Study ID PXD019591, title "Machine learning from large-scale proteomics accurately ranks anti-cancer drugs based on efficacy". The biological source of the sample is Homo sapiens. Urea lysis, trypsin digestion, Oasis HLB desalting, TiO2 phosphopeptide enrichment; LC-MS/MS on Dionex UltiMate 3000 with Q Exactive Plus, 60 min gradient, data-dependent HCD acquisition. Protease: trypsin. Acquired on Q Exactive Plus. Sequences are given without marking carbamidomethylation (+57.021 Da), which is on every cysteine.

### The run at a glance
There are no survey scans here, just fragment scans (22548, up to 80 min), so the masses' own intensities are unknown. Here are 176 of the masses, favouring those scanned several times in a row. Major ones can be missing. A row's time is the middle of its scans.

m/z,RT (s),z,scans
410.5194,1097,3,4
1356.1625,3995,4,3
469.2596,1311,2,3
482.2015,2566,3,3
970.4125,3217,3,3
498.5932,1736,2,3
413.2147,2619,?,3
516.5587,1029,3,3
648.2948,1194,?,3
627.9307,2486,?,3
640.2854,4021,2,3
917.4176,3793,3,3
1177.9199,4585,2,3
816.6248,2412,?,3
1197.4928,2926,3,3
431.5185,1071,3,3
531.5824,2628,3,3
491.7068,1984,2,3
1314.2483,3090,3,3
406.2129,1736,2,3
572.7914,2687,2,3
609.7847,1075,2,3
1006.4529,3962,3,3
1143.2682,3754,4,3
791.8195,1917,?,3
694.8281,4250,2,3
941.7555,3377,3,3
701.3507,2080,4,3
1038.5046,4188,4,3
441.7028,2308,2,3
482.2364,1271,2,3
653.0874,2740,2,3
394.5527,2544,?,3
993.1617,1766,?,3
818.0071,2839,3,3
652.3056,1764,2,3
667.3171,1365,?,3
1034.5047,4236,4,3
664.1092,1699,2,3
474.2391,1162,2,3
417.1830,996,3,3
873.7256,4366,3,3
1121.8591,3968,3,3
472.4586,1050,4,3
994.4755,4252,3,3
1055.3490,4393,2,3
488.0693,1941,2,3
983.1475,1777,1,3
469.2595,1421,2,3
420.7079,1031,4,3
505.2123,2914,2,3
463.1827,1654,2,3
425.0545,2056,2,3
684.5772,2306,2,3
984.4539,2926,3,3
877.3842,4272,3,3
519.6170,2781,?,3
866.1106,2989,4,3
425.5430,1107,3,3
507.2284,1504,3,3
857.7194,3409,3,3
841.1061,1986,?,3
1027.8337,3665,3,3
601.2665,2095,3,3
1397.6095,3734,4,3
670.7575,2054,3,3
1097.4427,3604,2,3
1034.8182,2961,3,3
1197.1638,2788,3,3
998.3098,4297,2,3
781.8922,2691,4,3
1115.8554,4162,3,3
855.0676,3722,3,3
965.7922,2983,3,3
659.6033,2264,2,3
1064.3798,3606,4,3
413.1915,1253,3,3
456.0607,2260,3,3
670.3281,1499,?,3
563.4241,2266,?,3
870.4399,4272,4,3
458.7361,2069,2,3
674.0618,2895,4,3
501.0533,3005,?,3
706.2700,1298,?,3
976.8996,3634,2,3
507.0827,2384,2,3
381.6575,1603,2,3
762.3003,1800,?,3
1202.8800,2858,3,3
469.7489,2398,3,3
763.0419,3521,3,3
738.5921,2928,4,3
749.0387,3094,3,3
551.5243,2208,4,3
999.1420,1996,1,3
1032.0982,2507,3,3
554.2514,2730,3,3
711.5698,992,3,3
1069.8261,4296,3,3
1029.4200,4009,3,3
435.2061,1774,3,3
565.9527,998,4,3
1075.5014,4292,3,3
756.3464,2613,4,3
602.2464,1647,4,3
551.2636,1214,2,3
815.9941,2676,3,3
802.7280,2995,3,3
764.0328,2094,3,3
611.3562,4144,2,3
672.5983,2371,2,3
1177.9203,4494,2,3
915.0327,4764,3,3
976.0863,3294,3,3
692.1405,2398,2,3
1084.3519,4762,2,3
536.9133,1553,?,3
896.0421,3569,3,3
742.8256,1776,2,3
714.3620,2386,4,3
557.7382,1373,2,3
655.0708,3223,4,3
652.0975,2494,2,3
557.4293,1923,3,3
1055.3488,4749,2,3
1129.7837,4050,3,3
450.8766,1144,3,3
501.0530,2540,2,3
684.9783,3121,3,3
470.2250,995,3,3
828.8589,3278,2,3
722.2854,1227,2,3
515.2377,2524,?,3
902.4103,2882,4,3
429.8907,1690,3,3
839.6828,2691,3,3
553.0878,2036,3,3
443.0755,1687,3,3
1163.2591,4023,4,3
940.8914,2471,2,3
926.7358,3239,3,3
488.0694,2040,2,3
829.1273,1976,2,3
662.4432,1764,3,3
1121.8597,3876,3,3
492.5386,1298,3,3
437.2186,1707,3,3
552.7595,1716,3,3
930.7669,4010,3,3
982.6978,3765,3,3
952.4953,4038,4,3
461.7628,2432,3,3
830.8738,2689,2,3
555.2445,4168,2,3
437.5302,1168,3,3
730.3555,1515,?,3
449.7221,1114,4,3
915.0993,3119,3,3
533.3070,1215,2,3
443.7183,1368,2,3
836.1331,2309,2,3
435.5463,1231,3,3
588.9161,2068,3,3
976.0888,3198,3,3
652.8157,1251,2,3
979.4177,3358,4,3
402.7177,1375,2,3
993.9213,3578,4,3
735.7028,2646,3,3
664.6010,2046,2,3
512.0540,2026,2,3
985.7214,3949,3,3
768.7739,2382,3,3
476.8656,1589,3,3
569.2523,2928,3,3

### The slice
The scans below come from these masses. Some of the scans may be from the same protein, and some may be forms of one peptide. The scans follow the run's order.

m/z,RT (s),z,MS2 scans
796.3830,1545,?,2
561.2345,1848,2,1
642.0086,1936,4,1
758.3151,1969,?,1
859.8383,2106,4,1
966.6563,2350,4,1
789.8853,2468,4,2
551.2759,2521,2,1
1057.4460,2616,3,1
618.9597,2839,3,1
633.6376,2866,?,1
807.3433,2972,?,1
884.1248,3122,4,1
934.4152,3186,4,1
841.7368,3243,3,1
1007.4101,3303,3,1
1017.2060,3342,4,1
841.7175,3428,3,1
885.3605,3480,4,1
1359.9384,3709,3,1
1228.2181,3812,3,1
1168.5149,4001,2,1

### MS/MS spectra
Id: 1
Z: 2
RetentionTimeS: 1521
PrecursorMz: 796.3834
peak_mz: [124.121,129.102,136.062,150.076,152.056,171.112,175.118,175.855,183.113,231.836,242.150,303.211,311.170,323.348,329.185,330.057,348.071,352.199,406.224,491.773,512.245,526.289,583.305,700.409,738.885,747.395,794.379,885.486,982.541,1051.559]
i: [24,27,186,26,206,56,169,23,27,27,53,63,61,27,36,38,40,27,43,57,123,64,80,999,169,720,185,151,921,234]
Top hit: LGASNS[+79.9663]PGQPNSVKR (99%)
Source protein: RNA-binding protein 25 (RBM25, P49756)
Explained peaks: 700.409 y6, 982.541 y9, 747.395 precursor-H3PO4++, 1051.559 y10-H3PO4, 794.379 b9-H3PO4, 175.118 y1, 885.486 y8, 512.245 b6-H3PO4, 583.305 y11-H3PO4++, 526.289 y10-H3PO4++, 303.211 y2, 311.170 b4-H2O, 491.773 y9++, 171.112 b2, 242.150 b3, 406.224 y7-NH3++

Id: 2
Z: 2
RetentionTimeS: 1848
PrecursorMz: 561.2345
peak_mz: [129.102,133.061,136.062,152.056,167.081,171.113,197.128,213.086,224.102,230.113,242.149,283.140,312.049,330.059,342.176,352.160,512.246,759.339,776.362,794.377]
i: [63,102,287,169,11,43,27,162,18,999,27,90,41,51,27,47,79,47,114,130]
Compared with scan 1, this peptide measures about 470.30 Da lighter. The peaks in common include that scan's b2 and b3. Shifted by that mass: that scan's y6 to 230.113 (y2 here), y9 to 512.246 (y5 here).
Top hit: LGASNS[+79.9663]PGQPN (80%); else LGAS[+79.9663]NSPGQPN (20%)
Positional isomers that this scan does not fully resolve.
Source protein: RNA-binding protein 25 (RBM25, P49756)
Explained peaks, taking the likeliest candidate: 230.113 y2, 213.086 y2-NH3, 794.377 b9-H3PO4, 133.061 y1, 283.140 internal PGQ, 512.246 y5, 171.113 b2, 242.149 b3

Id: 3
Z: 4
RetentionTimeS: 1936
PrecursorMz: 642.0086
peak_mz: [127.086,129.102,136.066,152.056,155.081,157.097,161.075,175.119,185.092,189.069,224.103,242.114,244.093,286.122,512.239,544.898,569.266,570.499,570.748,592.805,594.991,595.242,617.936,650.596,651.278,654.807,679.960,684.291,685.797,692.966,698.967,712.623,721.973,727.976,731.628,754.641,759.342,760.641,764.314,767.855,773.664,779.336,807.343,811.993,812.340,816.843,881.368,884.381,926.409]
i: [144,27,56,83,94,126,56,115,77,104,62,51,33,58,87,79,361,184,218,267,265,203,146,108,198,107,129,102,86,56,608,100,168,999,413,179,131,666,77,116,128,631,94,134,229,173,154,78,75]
Top hit: MGPSGGEGMEPERRDS[+79.9663]QDGSSYR (99%)
Source protein: LIM and SH3 domain protein 1 (LASP1, Q14847)
Explained peaks: 760.641 y20+++, 731.628 y19+++, 569.266 y5, 594.991 y21++++, 812.340 y7, 595.242 y21++++ isotope, 816.843 y13++, 881.368 y14++, 811.993 y22+++, 767.855 y13-H3PO4++, 175.119 y1, 650.596 y16+++, 654.807 y11-H3PO4++, 189.069 b2, 684.291 y6, 712.623 y18+++, 512.239 y4, 544.898 y13+++, 926.409 y16-H3PO4++, 224.103 internal GPS-H2O, 286.122 b3, 161.075 a2, 242.114 internal GPS, 244.093 internal GGE

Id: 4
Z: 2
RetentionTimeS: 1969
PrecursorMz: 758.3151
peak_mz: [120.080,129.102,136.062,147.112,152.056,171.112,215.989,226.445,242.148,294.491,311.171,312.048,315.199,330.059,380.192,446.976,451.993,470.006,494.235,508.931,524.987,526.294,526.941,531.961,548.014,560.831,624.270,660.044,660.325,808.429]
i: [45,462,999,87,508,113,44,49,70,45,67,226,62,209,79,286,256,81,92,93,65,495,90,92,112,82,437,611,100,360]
Compared with scan 1, this peptide measures about 76.14 Da lighter. Shared peaks include scan 1's b2 and b3. Moved by the same mass: scan 1's y6 to 624.270 (y5 here).
Top hit: LGASNS[+79.9663]PGQPNS[+79.9663]VK (80%); else LGAS[+79.9663]NSPGQPNS[+79.9663]VK (10%)
Positional isomers that this scan does not fully resolve.
Source protein: RNA-binding protein 25 (RBM25, P49756)
Explained peaks, taking the likeliest candidate: 526.294 y5-H3PO4, 129.102 y1-H2O, 624.270 y5, 808.429 y8-H3PO4, 171.112 b2, 494.235 internal PGQPN, 147.112 y1, 380.192 internal PGQP, 242.148 b3, 311.171 b4-H2O, 315.199 y3-H3PO4

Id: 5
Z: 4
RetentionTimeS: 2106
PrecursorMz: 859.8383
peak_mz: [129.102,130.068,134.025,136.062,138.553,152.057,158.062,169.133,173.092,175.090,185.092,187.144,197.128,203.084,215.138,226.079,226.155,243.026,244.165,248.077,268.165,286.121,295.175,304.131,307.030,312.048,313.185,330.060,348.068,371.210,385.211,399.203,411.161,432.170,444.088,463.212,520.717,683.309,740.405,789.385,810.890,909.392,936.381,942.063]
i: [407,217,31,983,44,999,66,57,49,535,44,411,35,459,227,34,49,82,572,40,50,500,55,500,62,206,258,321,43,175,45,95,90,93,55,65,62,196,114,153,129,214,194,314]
Top hit: MATLTS[+79.9663]GGEKPNKDLES[+79.9663]CSDDDNQGSKS[+79.9663]PK (15%); else MATLTSGGEKPNKDLES[+79.9663]CS[+79.9663]DDDNQGSKS[+79.9663]PK (15%); else MATLTS[+79.9663]GGEKPNKDLESCS[+79.9663]DDDNQGSKS[+79.9663]PK (15%)
Positional isomers that this scan does not fully resolve.
Source protein: G patch domain-containing protein 4 (GPATCH4, Q5T3I0), if the peptide is right
Explained peaks, taking the likeliest candidate: 244.165 y2, 175.090 a2, 286.121 b3-H2O, 304.131 b3, 203.084 b2, 129.102 y1-H2O, 313.185 y3-H3PO4, 683.309 y6, 399.203 b4-H2O, 411.161 y3, 463.212 y8++, 520.717 y9++, 226.155 y2-H2O

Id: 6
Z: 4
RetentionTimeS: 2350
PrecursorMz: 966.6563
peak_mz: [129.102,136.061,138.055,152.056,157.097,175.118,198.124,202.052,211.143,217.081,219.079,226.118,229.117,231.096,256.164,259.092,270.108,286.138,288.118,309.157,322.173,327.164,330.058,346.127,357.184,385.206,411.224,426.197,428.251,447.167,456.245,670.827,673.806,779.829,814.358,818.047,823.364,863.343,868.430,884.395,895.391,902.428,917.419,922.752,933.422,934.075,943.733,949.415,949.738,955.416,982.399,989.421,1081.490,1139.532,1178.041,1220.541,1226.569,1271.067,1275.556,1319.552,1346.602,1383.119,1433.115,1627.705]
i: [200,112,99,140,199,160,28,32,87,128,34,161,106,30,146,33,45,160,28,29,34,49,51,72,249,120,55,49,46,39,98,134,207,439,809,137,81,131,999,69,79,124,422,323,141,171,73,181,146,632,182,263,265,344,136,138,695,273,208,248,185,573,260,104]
Top hit: VGVEASEET[+79.9663]PQTSSSSARPGTPS[+79.9663]DHQSQEASQFER (20%); else VGVEAS[+79.9663]EETPQTSSSSARPGTPS[+79.9663]DHQSQEASQFER (15%); else VGVEASEETPQTSSSSARPGT[+79.9663]PS[+79.9663]DHQSQEASQFER (5%); else VGVEASEETPQTS[+79.9663]SSSARPGTPS[+79.9663]DHQSQEASQFER (5%)
Positional isomers that this scan does not fully resolve.
Source protein: GRB10-interacting GYF protein 2 (GIGYF2, Q6Y7W6), if the peptide is right
Explained peaks, taking the likeliest candidate: 814.358 y14-H3PO4++, 1081.490 y9, 1433.115 y26-NH3++, 673.806 y11++, 129.102 a2, 157.097 b2, 1346.602 y11, 226.118 y3++, 175.118 y1, 286.138 internal GVE, 256.164 b3, 863.343 y14++, 385.206 b4, 1627.705 y14-H3PO4, 456.245 b5, 884.395 b9-H3PO4, 327.164 internal PQT, 428.251 a5, 270.108 internal EAS-H2O, 309.157 internal PQT-H2O, 288.118 internal EAS

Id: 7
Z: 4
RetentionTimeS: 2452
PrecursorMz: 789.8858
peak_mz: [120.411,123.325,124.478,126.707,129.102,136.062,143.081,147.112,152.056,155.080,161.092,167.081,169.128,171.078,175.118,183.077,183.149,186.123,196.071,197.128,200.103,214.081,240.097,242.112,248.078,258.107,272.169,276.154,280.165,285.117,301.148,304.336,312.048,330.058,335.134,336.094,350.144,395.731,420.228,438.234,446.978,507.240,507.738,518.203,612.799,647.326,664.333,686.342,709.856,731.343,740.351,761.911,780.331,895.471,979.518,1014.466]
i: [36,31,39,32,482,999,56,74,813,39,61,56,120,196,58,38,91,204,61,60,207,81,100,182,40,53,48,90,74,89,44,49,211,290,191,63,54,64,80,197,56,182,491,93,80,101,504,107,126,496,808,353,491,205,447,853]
Top hit: none found

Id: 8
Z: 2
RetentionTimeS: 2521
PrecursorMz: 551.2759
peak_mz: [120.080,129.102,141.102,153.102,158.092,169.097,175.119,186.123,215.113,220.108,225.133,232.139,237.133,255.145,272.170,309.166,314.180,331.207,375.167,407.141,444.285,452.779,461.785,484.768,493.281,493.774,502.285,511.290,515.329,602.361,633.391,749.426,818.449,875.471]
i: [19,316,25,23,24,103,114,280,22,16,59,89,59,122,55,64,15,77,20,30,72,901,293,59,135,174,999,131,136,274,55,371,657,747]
Top hit: KGS[+79.9663]FSALVGR (99%)
Source protein: Cullin-4A (CUL4A, Q13619)
Explained peaks: 502.285 precursor-H3PO4++, 875.471 y9-H3PO4, 818.449 y8-H3PO4, 749.426 y7, 186.123 b2, 602.361 y6, 515.329 y5, 255.145 b3-H3PO4, 175.119 y1, 169.097 b2-NH3, 232.139 y2, 331.207 y3, 444.285 y4, 158.092 y1-NH3, 215.113 y2-NH3, 120.080 immonium F, 314.180 y3-NH3

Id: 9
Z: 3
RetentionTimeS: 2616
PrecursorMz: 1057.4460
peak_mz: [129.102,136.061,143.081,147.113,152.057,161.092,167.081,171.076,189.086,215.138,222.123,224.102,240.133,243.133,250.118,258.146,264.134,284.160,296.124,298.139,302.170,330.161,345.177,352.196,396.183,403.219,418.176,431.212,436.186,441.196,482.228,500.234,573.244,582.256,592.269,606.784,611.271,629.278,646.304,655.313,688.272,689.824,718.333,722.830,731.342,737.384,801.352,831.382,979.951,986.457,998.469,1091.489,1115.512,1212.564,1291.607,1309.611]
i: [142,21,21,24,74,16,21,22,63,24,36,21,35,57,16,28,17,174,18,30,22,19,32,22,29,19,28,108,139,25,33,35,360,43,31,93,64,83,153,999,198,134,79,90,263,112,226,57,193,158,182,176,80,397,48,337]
Top hit: STLESEKPGS[+79.9663]PEAAETS[+79.9663]PPSNIIDHCEK (60%); else STLES[+79.9663]EKPGSPEAAETS[+79.9663]PPSNIIDHCEK (25%)
Positional isomers that this scan does not fully resolve.
Source protein: Remodeling and spacing factor 1 (RSF1, Q96T23)
Explained peaks, taking the likeliest candidate: 655.313 y11++, 1212.564 y10, 573.244 y4, 1309.611 y11, 801.352 y6, 688.272 y5, 998.469 b10-H3PO4, 284.160 b3-H2O, 646.304 y11-H2O++, 129.102 y1-H2O, 436.186 y3, 689.824 y12-H3PO4++, 431.212 b4, 606.784 y10++, 629.278 b6-H2O, 1115.512 y9, 189.086 b2, 243.133 internal LE, 1291.607 y11-H2O, 500.234 b5-H2O, 345.177 internal SEK, 298.139 internal PEA, 396.183 internal PPSN, 258.146 y2-H2O, 418.176 y3-H2O, 215.138 internal TL, 147.113 y1, 171.076 b2-H2O, 302.170 b3, 143.081 internal AA, 403.219 a4, 161.092 a2

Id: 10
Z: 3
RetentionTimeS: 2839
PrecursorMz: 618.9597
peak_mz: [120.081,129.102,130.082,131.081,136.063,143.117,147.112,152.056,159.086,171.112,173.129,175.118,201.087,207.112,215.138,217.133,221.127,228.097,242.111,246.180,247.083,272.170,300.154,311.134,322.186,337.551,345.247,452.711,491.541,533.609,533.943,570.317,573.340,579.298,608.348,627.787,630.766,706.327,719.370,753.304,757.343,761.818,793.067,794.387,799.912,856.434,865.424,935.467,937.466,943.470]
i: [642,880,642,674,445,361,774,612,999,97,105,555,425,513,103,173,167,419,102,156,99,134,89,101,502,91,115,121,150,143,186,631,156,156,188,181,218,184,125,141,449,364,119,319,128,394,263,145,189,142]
Top hit: SAS[+79.9663]ATSLTLSHCVDVVK (55%); else SASATS[+79.9663]LTLSHCVDVVK (25%); else SASAT[+79.9663]SLTLSHCVDVVK (10%); else S[+79.9663]ASATSLTLSHCVDVVK (5%)
Positional isomers that this scan does not fully resolve.
Source protein: Protein Atg16l2 (ATG16L2, Q8NAA4)
Explained peaks, taking the likeliest candidate: 129.102 y1-H2O, 147.112 y1, 131.081 a2, 228.097 b3-H3PO4, 856.434 y7, 246.180 y2, 579.298 y10++, 943.470 y8, 799.912 y15-H3PO4++, 719.370 y6, 345.247 y3, 173.129 y3++

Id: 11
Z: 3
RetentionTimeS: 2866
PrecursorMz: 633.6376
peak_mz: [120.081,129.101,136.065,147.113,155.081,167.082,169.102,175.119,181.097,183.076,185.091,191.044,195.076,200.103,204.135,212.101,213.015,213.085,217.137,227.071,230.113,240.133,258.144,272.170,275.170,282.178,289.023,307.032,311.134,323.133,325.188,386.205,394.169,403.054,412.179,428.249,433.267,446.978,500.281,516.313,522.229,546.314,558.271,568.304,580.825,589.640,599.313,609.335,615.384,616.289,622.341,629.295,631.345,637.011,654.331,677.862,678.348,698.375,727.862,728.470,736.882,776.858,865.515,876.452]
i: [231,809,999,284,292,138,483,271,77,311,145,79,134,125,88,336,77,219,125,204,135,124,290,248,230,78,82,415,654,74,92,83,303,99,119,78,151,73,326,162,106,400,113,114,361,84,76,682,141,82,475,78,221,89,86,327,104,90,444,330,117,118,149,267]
Top hit: [-17.0265]-QAQTQTS[+79.9663]PEHLVLQQK (98%)
Source protein: Cip1-interacting zinc finger protein (CIZ1, Q9ULV3)
Explained peaks: 129.101 y1-H2O, 311.134 b3, 546.314 y9++, 580.825 y10-H3PO4++, 728.470 y6, 183.076 b2, 394.169 b4-H2O, 155.081 a2, 258.144 y2-NH3, 147.113 y1, 275.170 y2, 631.345 y11-H3PO4++, 516.313 y4, 433.267 y7++, 865.515 y7, 615.384 y5, 412.179 b4, 522.229 b5-H2O, 386.205 y3-NH3

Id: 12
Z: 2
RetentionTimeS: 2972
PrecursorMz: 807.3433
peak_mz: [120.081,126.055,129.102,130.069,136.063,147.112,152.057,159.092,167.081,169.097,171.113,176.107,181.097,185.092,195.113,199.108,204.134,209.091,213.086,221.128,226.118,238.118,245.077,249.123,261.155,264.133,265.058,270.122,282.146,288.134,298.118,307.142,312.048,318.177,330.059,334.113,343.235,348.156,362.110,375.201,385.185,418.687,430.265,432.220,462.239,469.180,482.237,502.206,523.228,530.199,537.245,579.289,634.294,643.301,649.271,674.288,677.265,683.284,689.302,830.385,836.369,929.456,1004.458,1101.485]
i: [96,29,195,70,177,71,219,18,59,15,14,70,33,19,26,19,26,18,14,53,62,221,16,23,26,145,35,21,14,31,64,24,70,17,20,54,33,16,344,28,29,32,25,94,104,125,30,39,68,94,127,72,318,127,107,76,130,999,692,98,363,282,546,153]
Top hit: FTPPS[+79.9663]PAFPCGGGGGK (99%)
Source protein: Runt-related transcription factor 3 (RUNX3, Q13761)
Explained peaks: 683.284 y14++, 689.302 y8, 1004.458 y11, 836.369 y9, 362.110 internal PPS[+79.9663], 634.294 y14-H3PO4++, 129.102 y1-H2O, 677.265 internal PPS[+79.9663]PAF, 537.245 y12-H3PO4++, 120.081 immonium F, 530.199 internal PPS[+79.9663]PA, 432.220 y6, 147.112 y1, 221.128 a2, 265.058 internal PS[+79.9663], 181.097 internal TP-H2O, 418.687 y9++, 375.201 y5, 195.113 internal PP, 261.155 y3, 204.134 y2, 249.123 b2, 199.108 internal TP, 318.177 y4, 169.097 internal PA, 171.113 internal TP-CO

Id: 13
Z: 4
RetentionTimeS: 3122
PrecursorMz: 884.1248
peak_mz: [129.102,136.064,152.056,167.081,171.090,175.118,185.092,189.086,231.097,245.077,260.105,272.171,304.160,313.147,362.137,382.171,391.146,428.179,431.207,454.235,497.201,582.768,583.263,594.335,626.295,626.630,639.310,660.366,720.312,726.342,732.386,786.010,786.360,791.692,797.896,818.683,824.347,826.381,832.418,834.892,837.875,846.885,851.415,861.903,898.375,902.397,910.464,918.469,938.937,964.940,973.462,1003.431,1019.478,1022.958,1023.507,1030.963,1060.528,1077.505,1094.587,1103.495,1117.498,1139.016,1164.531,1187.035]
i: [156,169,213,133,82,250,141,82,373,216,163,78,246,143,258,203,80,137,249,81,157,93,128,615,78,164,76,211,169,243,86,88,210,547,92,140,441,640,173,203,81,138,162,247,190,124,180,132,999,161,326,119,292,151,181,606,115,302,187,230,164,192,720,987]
Top hit: TEMMQVDEVPSQDS[+79.9663]PGAAESSISGGMGDKVEER (98%)
Source protein: Zinc finger and BTB domain-containing protein 16 (ZBTB16, Q05516)
Explained peaks: 938.937 y19++, 1187.035 y24-H3PO4++, 1164.531 y11, 826.381 y16++, 1030.963 y21-H3PO4++, 824.347 y24+++, 231.097 b2, 1077.505 y10, 362.137 b3, 175.118 y1, 861.903 y17++, 304.160 y2, 726.342 y14++, 245.077 internal DE, 660.366 y5, 832.418 y7, 720.312 b6, 626.630 y19+++ isotope, 260.105 internal MQ, 313.147 internal PSQ, 185.092 internal PS, 428.179 internal PSQD, 167.081 internal PS-H2O, 582.768 y11++, 391.146 internal MMQ, 626.295 y19+++, 639.310 y12++

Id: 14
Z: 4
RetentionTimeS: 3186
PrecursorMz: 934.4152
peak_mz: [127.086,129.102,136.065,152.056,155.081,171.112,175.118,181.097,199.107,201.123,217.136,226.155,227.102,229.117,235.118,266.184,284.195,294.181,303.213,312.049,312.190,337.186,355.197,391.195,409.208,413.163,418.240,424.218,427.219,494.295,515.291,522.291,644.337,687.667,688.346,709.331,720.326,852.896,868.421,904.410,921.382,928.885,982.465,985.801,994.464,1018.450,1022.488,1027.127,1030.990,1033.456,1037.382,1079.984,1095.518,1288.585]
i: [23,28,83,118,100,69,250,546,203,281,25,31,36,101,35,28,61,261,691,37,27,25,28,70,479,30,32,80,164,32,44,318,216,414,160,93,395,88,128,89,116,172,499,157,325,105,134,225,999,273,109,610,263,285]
Top hit: DLPTIPGVTS[+79.9663]PSSDEPPMEASQSHLRNS[+79.9663]PEDKR (50%); else DLPTIPGVTS[+79.9663]PSSDEPPMEASQS[+79.9663]HLRNSPEDKR (10%); else DLPTIPGVT[+79.9663]SPSSDEPPMEASQSHLRNS[+79.9663]PEDKR (10%); else DLPTIPGVTS[+79.9663]PSSDEPPMEAS[+79.9663]QSHLRNSPEDKR (5%)
Positional isomers that this scan does not fully resolve.
Source protein: Eukaryotic translation initiation factor 4E-binding protein 1 (EIF4EBP1, Q13541), if the peptide is right
Explained peaks, taking the likeliest candidate: 1030.990 y18-H3PO4++, 303.213 y2, 1079.984 y18++, 181.097 internal PT-H2O, 982.465 y17-H3PO4++, 409.208 b4-H2O, 720.326 y18+++, 522.291 b5-H2O, 1288.585 y23-H3PO4++, 201.123 a2, 1095.518 y19-H3PO4++, 294.181 internal LPT-H2O, 175.118 y1, 644.337 y5, 199.107 internal PT, 427.219 b4, 868.421 y15-H3PO4++, 229.117 b2, 155.081 internal PG, 852.896 y14++, 171.112 internal PT-CO, 227.102 internal EP, 418.240 y3, 355.197 internal PGVT, 312.190 internal LPT, 127.086 internal PG-CO

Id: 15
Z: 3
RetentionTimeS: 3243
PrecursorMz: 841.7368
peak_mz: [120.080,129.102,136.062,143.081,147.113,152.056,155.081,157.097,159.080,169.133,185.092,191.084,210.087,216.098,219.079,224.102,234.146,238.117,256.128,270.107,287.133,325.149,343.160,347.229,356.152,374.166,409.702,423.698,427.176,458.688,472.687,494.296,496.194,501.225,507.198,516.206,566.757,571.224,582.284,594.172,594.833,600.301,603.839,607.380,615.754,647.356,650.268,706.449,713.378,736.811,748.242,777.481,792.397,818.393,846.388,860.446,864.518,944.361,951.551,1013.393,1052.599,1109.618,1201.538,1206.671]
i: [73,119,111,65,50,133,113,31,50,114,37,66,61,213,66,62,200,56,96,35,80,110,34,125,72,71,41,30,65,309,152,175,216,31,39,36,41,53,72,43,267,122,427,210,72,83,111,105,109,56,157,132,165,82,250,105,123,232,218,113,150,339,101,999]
Top hit: SMAHS[+79.9663]PGPVSQASPGTSSAVLFLSK (99%)
Source protein: [F-actin]-monooxygenase MICAL1 (MICAL1, Q8TDZ2)
Explained peaks: 1206.671 y12, 603.839 y12++, 1109.618 y11, 594.833 y12-H2O++, 846.388 b9-H3PO4, 944.361 b9, 951.551 y9, 496.194 b5-H3PO4, 216.098 internal SQ, 607.380 y5, 234.146 y2, 494.296 y4, 748.242 b7, 472.687 b9++, 1052.599 y10, 777.481 y7, 347.229 y3, 864.518 y8, 129.102 y1-H2O, 1013.393 b10-H2O, 155.081 internal PG, 650.268 b7-H3PO4, 706.449 y6, 256.128 internal ASP, 647.356 y13++, 287.133 internal SQA, 120.080 immonium F, 615.754 b12++, 374.166 b8-H3PO4++, 191.084 a2, 219.079 b2, 427.176 b4, 238.117 internal ASP-H2O, 571.224 b11-H2O++, 147.113 y1, 594.172 b5, 566.757 b12-H3PO4++, 507.198 b10-H2O++, 185.092 internal SP, 516.206 b10++, 343.160 internal SPGT, 157.097 internal SP-CO, 423.698 b9-H3PO4++

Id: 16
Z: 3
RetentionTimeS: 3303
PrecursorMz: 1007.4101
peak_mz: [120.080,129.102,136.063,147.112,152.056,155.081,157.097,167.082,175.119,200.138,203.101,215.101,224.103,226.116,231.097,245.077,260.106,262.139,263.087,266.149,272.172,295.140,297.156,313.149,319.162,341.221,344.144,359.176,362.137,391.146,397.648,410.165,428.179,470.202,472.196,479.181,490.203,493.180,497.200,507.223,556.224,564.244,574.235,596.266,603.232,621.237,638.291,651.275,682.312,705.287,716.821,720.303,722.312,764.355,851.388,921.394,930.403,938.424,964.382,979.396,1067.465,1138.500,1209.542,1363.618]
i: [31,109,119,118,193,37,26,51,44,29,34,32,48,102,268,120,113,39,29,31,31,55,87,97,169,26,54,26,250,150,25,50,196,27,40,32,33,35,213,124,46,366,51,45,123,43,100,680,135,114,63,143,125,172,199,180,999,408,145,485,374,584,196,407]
Against scan 13, the neutral mass is about 513.26 Da lighter. The peaks in common include that scan's b2, b3 and b6. Shifted by that mass, divided by the ion's charge: scan 13's y7 to 319.162 (y3 here), y10 to 564.244 (y6 here), y11 to 651.275 (y7 here), y19++ to 682.312 (y15++ here).
Top hit: TEMMQVDEVPSQDS[+79.9663]PGAAESSISGGMGDK (95%)
Source protein: Zinc finger and BTB domain-containing protein 16 (ZBTB16, Q05516)
Explained peaks: 930.403 y20-H3PO4++, 651.275 y7, 1138.500 y12, 979.396 y20++, 938.424 y10, 1363.618 y15, 1067.465 y11, 564.244 y6, 231.097 b2, 362.137 b3, 851.388 y9, 1209.542 y13, 428.179 internal PSQD, 921.394 y10-NH3, 764.355 y8, 319.162 y3, 391.146 internal MMQ, 964.382 b8, 720.303 b6, 682.312 y15++, 507.223 y5, 603.232 b5-H2O, 245.077 internal DE, 147.112 y1, 260.106 internal MQ, 129.102 y1-H2O, 313.149 internal PSQ, 297.156 internal PGAA, 716.821 y16-H3PO4++, 295.140 internal PSQ-H2O, 344.144 internal VDE, 596.266 y13-H2O++, 621.237 b5, 262.139 y2, 155.081 internal PG, 493.180 b4, 203.101 a2, 490.203 y5-NH3, 215.101 internal VD, 263.087 internal MM, 359.176 internal MQV

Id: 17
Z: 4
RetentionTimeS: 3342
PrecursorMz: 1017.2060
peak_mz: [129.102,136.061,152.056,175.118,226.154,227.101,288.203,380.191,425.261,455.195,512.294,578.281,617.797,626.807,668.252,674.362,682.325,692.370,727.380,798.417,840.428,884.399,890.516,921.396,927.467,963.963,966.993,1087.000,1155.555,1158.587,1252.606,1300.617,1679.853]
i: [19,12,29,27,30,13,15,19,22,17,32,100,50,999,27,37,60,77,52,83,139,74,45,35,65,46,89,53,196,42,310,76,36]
Top hit: NS[+79.9663]PVTKT[+79.9663]PPRDLPTIPGVTS[+79.9663]PSSDEPPMEASQSHLR (55%); else NS[+79.9663]PVT[+79.9663]KTPPRDLPTIPGVTS[+79.9663]PSSDEPPMEASQSHLR (15%); else NS[+79.9663]PVTKTPPRDLPT[+79.9663]IPGVTS[+79.9663]PSSDEPPMEASQSHLR (5%)
Positional isomers that this scan does not fully resolve.
Source protein: Eukaryotic translation initiation factor 4E-binding protein 1 (EIF4EBP1, Q13541), if the peptide is right
Explained peaks, taking the likeliest candidate: 626.807 y11++, 1252.606 y11, 1155.555 y10, 840.428 b15-H3PO4++, 578.281 y10++, 966.993 b18-H3PO4++, 798.417 y7, 884.399 y16++, 927.467 y8, 682.325 y12-H2O++, 727.380 y6, 617.797 y11-H2O++, 1679.853 b15-H3PO4, 512.294 y4, 175.118 y1, 425.261 y3, 380.191 b4-H3PO4, 455.195 internal EPPM, 288.203 y2, 227.101 internal EP

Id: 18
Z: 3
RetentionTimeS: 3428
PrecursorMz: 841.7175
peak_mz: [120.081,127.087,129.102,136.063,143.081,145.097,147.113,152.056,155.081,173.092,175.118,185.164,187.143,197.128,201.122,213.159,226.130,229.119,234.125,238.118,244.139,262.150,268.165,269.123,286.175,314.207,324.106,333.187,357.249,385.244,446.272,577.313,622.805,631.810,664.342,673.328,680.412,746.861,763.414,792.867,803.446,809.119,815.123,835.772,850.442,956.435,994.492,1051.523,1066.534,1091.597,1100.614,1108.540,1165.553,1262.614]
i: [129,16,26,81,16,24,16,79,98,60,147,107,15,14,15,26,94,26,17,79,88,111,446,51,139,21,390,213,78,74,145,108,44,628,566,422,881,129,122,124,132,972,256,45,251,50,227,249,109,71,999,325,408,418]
Top hit: ATLVESSTSGFT[+79.9663]PGGGGSSVSMIASR (85%); else ATLVES[+79.9663]STSGFTPGGGGSSVSMIASR (5%); else ATLVESS[+79.9663]TSGFTPGGGGSSVSMIASR (5%)
Positional isomers that this scan does not fully resolve.
Source protein: Nuclear autoantigenic sperm protein (NASP, P49321)
Explained peaks, taking the likeliest candidate: 631.810 y14++, 664.342 y6, 268.165 b3-H2O, 673.328 y15-H3PO4++, 1262.614 y14, 1165.553 y13, 1108.540 y12, 850.442 y8, 1051.523 y11, 994.492 y10, 333.187 y3, 175.118 y1, 446.272 y4, 286.175 b3, 120.081 immonium F, 746.861 y16-H3PO4++, 763.414 y7, 262.150 y2, 577.313 y5, 185.164 internal LV-CO, 155.081 b2-H2O, 244.139 y2-H2O, 357.249 a4, 385.244 b4, 173.092 b2, 269.123 internal PGGG, 622.805 y14-H2O++, 213.159 internal LV, 229.119 internal VE, 145.097 a2, 314.207 internal TLV, 201.122 internal VE-CO

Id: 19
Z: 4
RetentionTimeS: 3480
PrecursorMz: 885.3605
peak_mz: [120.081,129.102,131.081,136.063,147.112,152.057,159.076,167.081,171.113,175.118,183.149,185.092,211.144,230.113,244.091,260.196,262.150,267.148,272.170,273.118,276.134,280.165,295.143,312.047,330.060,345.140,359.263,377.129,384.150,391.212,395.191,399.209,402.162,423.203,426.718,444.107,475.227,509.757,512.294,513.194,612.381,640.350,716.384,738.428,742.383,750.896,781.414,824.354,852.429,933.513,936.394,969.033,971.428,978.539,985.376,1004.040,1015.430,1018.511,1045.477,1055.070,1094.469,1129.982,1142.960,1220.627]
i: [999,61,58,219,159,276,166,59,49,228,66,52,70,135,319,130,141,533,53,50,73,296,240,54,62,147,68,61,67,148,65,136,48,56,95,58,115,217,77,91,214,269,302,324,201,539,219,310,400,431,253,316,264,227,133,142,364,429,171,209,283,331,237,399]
Top hit: FFQGSQEFLASASAS[+79.9663]AERSCT[+79.9663]PS[+79.9663]PDQISHR (25%); else FFQGSQEFLASASASAERS[+79.9663]CT[+79.9663]PS[+79.9663]PDQISHR (25%); else FFQGSQEFLASASAS[+79.9663]AERS[+79.9663]CTPS[+79.9663]PDQISHR (15%); else FFQGSQEFLAS[+79.9663]ASASAERSCT[+79.9663]PS[+79.9663]PDQISHR (5%)
Positional isomers that this scan does not fully resolve.
Source protein: Zinc finger CCCH-type antiviral protein 1 (ZC3HAV1, Q7Z2W4), if the peptide is right
Explained peaks, taking the likeliest candidate: 120.081 immonium F, 267.148 a2, 1018.511 y9-H3PO4, 852.429 y7, 824.354 b7, 640.350 y5, 971.428 b8, 295.143 b2, 175.118 y1, 509.757 y9-H3PO4++, 345.140 internal SQE, 399.209 y3, 230.113 internal ASA, 985.376 y16-H3PO4++, 426.718 y7++, 512.294 y4, 423.203 b3, 273.118 internal QGS, 402.162 internal GSQE

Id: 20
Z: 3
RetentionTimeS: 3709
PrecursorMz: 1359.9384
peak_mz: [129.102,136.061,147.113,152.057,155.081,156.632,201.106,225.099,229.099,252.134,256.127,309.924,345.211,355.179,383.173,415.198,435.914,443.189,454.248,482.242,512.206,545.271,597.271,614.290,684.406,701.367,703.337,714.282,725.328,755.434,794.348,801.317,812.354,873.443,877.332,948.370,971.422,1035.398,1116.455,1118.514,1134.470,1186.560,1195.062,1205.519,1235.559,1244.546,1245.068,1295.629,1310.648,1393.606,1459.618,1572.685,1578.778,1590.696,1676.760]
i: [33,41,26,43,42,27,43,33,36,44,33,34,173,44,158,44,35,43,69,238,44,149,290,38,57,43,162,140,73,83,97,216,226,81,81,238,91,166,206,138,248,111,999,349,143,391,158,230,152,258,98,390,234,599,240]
Top hit: HSSEESGYASVAGQSLPGPMVDQSPSVSTSFGLSAMS[+79.9663]PTK (90%)
Source protein: Zinc finger and BTB domain-containing protein 16 (ZBTB16, Q05516)
Explained peaks: 1590.696 b16, 1244.546 y24++, 1572.685 b16-H2O, 1205.519 b12, 597.271 internal PGPMVD, 1393.606 y13, 1134.470 b11, 1676.760 y16, 948.370 b9, 482.242 internal PGPMV, 1578.778 y16-H3PO4, 1295.629 y13-H3PO4, 801.317 y7, 1116.455 b11-H2O, 345.211 y3, 1035.398 b10, 703.337 y7-H3PO4, 383.173 internal PGPM, 545.271 y5-H3PO4, 1235.559 y24-H2O++, 714.282 b7, 1118.514 y10, 1459.618 b15-H2O, 971.422 y9, 877.332 b8, 873.443 y9-H3PO4, 252.134 internal PGP, 512.206 y4, 201.106 internal PM-CO, 155.081 internal PG, 229.099 internal PM, 225.099 b2, 129.102 y1-H2O, 147.113 y1

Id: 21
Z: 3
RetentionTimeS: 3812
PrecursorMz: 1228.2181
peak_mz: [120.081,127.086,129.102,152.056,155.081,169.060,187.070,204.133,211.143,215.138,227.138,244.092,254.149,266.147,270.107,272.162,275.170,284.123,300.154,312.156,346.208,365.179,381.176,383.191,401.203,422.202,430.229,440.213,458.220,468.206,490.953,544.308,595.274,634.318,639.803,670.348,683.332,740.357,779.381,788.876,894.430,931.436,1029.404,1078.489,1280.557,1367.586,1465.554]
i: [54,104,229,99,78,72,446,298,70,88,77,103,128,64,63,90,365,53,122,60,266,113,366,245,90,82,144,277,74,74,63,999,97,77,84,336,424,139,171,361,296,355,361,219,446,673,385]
Top hit: EGITGPPADSSKPIGPDDAIDALSSDFTCGS[+79.9663]PTAAGK (90%)
Source protein: Calpastatin (CAST, P20810)
Explained peaks: 544.308 y6, 1367.586 y14-H3PO4, 1280.557 y13-H3PO4, 187.070 b2, 1465.554 y14, 381.176 internal PPAD, 275.170 y3, 1029.404 y10, 931.436 y10-H3PO4, 670.348 y8-H3PO4, 204.133 y2, 894.430 b19-H2O++, 440.213 b5-H2O, 346.208 y4, 383.191 b4-H2O, 129.102 y1-H2O, 1078.489 y11-H3PO4, 430.229 y5-NH3, 300.154 b3, 127.086 internal GP-CO, 401.203 b4, 272.162 a3, 215.138 internal IT, 155.081 internal GP, 634.318 b7-H2O, 468.206 internal PPADS, 458.220 b5, 169.060 b2-H2O, 211.143 internal PI, 266.147 internal PPA, 270.107 internal GPD, 120.081 immonium F, 284.123 internal PAD

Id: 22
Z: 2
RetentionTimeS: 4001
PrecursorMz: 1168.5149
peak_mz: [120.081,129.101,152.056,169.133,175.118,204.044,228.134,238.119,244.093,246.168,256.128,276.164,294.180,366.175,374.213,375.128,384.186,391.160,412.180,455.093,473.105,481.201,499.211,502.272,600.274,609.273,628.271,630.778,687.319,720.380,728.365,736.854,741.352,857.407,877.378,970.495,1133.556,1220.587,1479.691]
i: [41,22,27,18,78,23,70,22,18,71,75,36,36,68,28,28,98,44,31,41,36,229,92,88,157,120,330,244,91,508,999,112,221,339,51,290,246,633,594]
Top hit: S[+79.9663]SVQDFICVSYLEPEQQAR (70%); else SS[+79.9663]VQDFICVSYLEPEQQAR (30%)
Positional isomers that this scan does not fully resolve.
Source protein: Ras and Rab interactor 3 (RIN3, Q8TB24)
Explained peaks, taking the likeliest candidate: 728.365 y6, 1220.587 y10, 1479.691 y12, 857.407 y7, 970.495 y8, 1133.556 y9, 384.186 b4-H3PO4, 499.211 b5-H3PO4, 502.272 y4, 175.118 y1, 256.128 b3-H3PO4, 228.134 internal VQ, 391.160 internal QDF, 120.081 immonium F, 374.213 y3, 244.093 internal QD

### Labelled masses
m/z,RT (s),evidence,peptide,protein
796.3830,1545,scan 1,LGASNS[+79.9663]PGQPNSVKR,RBM25
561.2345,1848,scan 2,LGASNS[+79.9663]PGQPN (site uncertain),RBM25
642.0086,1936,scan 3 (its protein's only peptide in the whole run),MGPSGGEGMEPERRDS[+79.9663]QDGSSYR,LASP1 (rests on one peptide)
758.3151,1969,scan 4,LGASNS[+79.9663]PGQPNS[+79.9663]VK (site uncertain),RBM25
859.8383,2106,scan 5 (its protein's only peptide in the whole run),MATLTS[+79.9663]GGEKPNKDLES[+79.9663]CSDDDNQGSKS[+79.9663]PK (only a guess),"GPATCH4, if the peptide is right (rests on one peptide)"
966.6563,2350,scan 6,VGVEASEET[+79.9663]PQTSSSSARPGTPS[+79.9663]DHQSQEASQFER (only a guess),"GIGYF2, if the peptide is right"
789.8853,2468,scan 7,unknown,-
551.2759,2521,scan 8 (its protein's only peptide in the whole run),KGS[+79.9663]FSALVGR,CUL4A (rests on one peptide)
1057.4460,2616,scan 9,STLESEKPGS[+79.9663]PEAAETS[+79.9663]PPSNIIDHCEK (site uncertain),RSF1
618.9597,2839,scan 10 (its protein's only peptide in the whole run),SAS[+79.9663]ATSLTLSHCVDVVK (site uncertain),ATG16L2 (rests on one peptide)
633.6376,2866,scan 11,[-17.0265]-QAQTQTS[+79.9663]PEHLVLQQK,CIZ1
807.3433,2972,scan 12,FTPPS[+79.9663]PAFPCGGGGGK,RUNX3
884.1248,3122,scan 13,TEMMQVDEVPSQDS[+79.9663]PGAAESSISGGMGDKVEER,ZBTB16
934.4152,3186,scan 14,DLPTIPGVTS[+79.9663]PSSDEPPMEASQSHLRNS[+79.9663]PEDKR (uncertain),"EIF4EBP1, if the peptide is right"
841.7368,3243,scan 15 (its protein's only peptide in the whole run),SMAHS[+79.9663]PGPVSQASPGTSSAVLFLSK,MICAL1 (rests on one peptide)
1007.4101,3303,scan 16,TEMMQVDEVPSQDS[+79.9663]PGAAESSISGGMGDK,ZBTB16
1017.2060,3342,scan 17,NS[+79.9663]PVTKT[+79.9663]PPRDLPTIPGVTS[+79.9663]PSSDEPPMEASQSHLR (uncertain),"EIF4EBP1, if the peptide is right"
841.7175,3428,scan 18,ATLVESSTSGFT[+79.9663]PGGGGSSVSMIASR (site uncertain),NASP
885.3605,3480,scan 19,FFQGSQEFLASASAS[+79.9663]AERSCT[+79.9663]PS[+79.9663]PDQISHR (only a guess),"ZC3HAV1, if the peptide is right"
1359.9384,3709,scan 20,HSSEESGYASVAGQSLPGPMVDQSPSVSTSFGLSAMS[+79.9663]PTK,ZBTB16
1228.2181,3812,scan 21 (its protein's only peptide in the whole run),EGITGPPADSSKPIGPDDAIDALSSDFTCGS[+79.9663]PTAAGK,CAST (rests on one peptide)
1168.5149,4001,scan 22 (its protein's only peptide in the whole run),S[+79.9663]SVQDFICVSYLEPEQQAR (site uncertain),RIN3 (rests on one peptide)

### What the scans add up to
- Scans 1, 2 and 4: 3 peptides of RNA-binding protein 25 (RBM25, P49756). These scans cover residues 672-686 of its 843 residues.
- Scans 13, 16 and 20: 3 peptides of Zinc finger and BTB domain-containing protein 16 (ZBTB16, Q05516). These scans cover residues 161-200 and 243-275 of its 673 residues.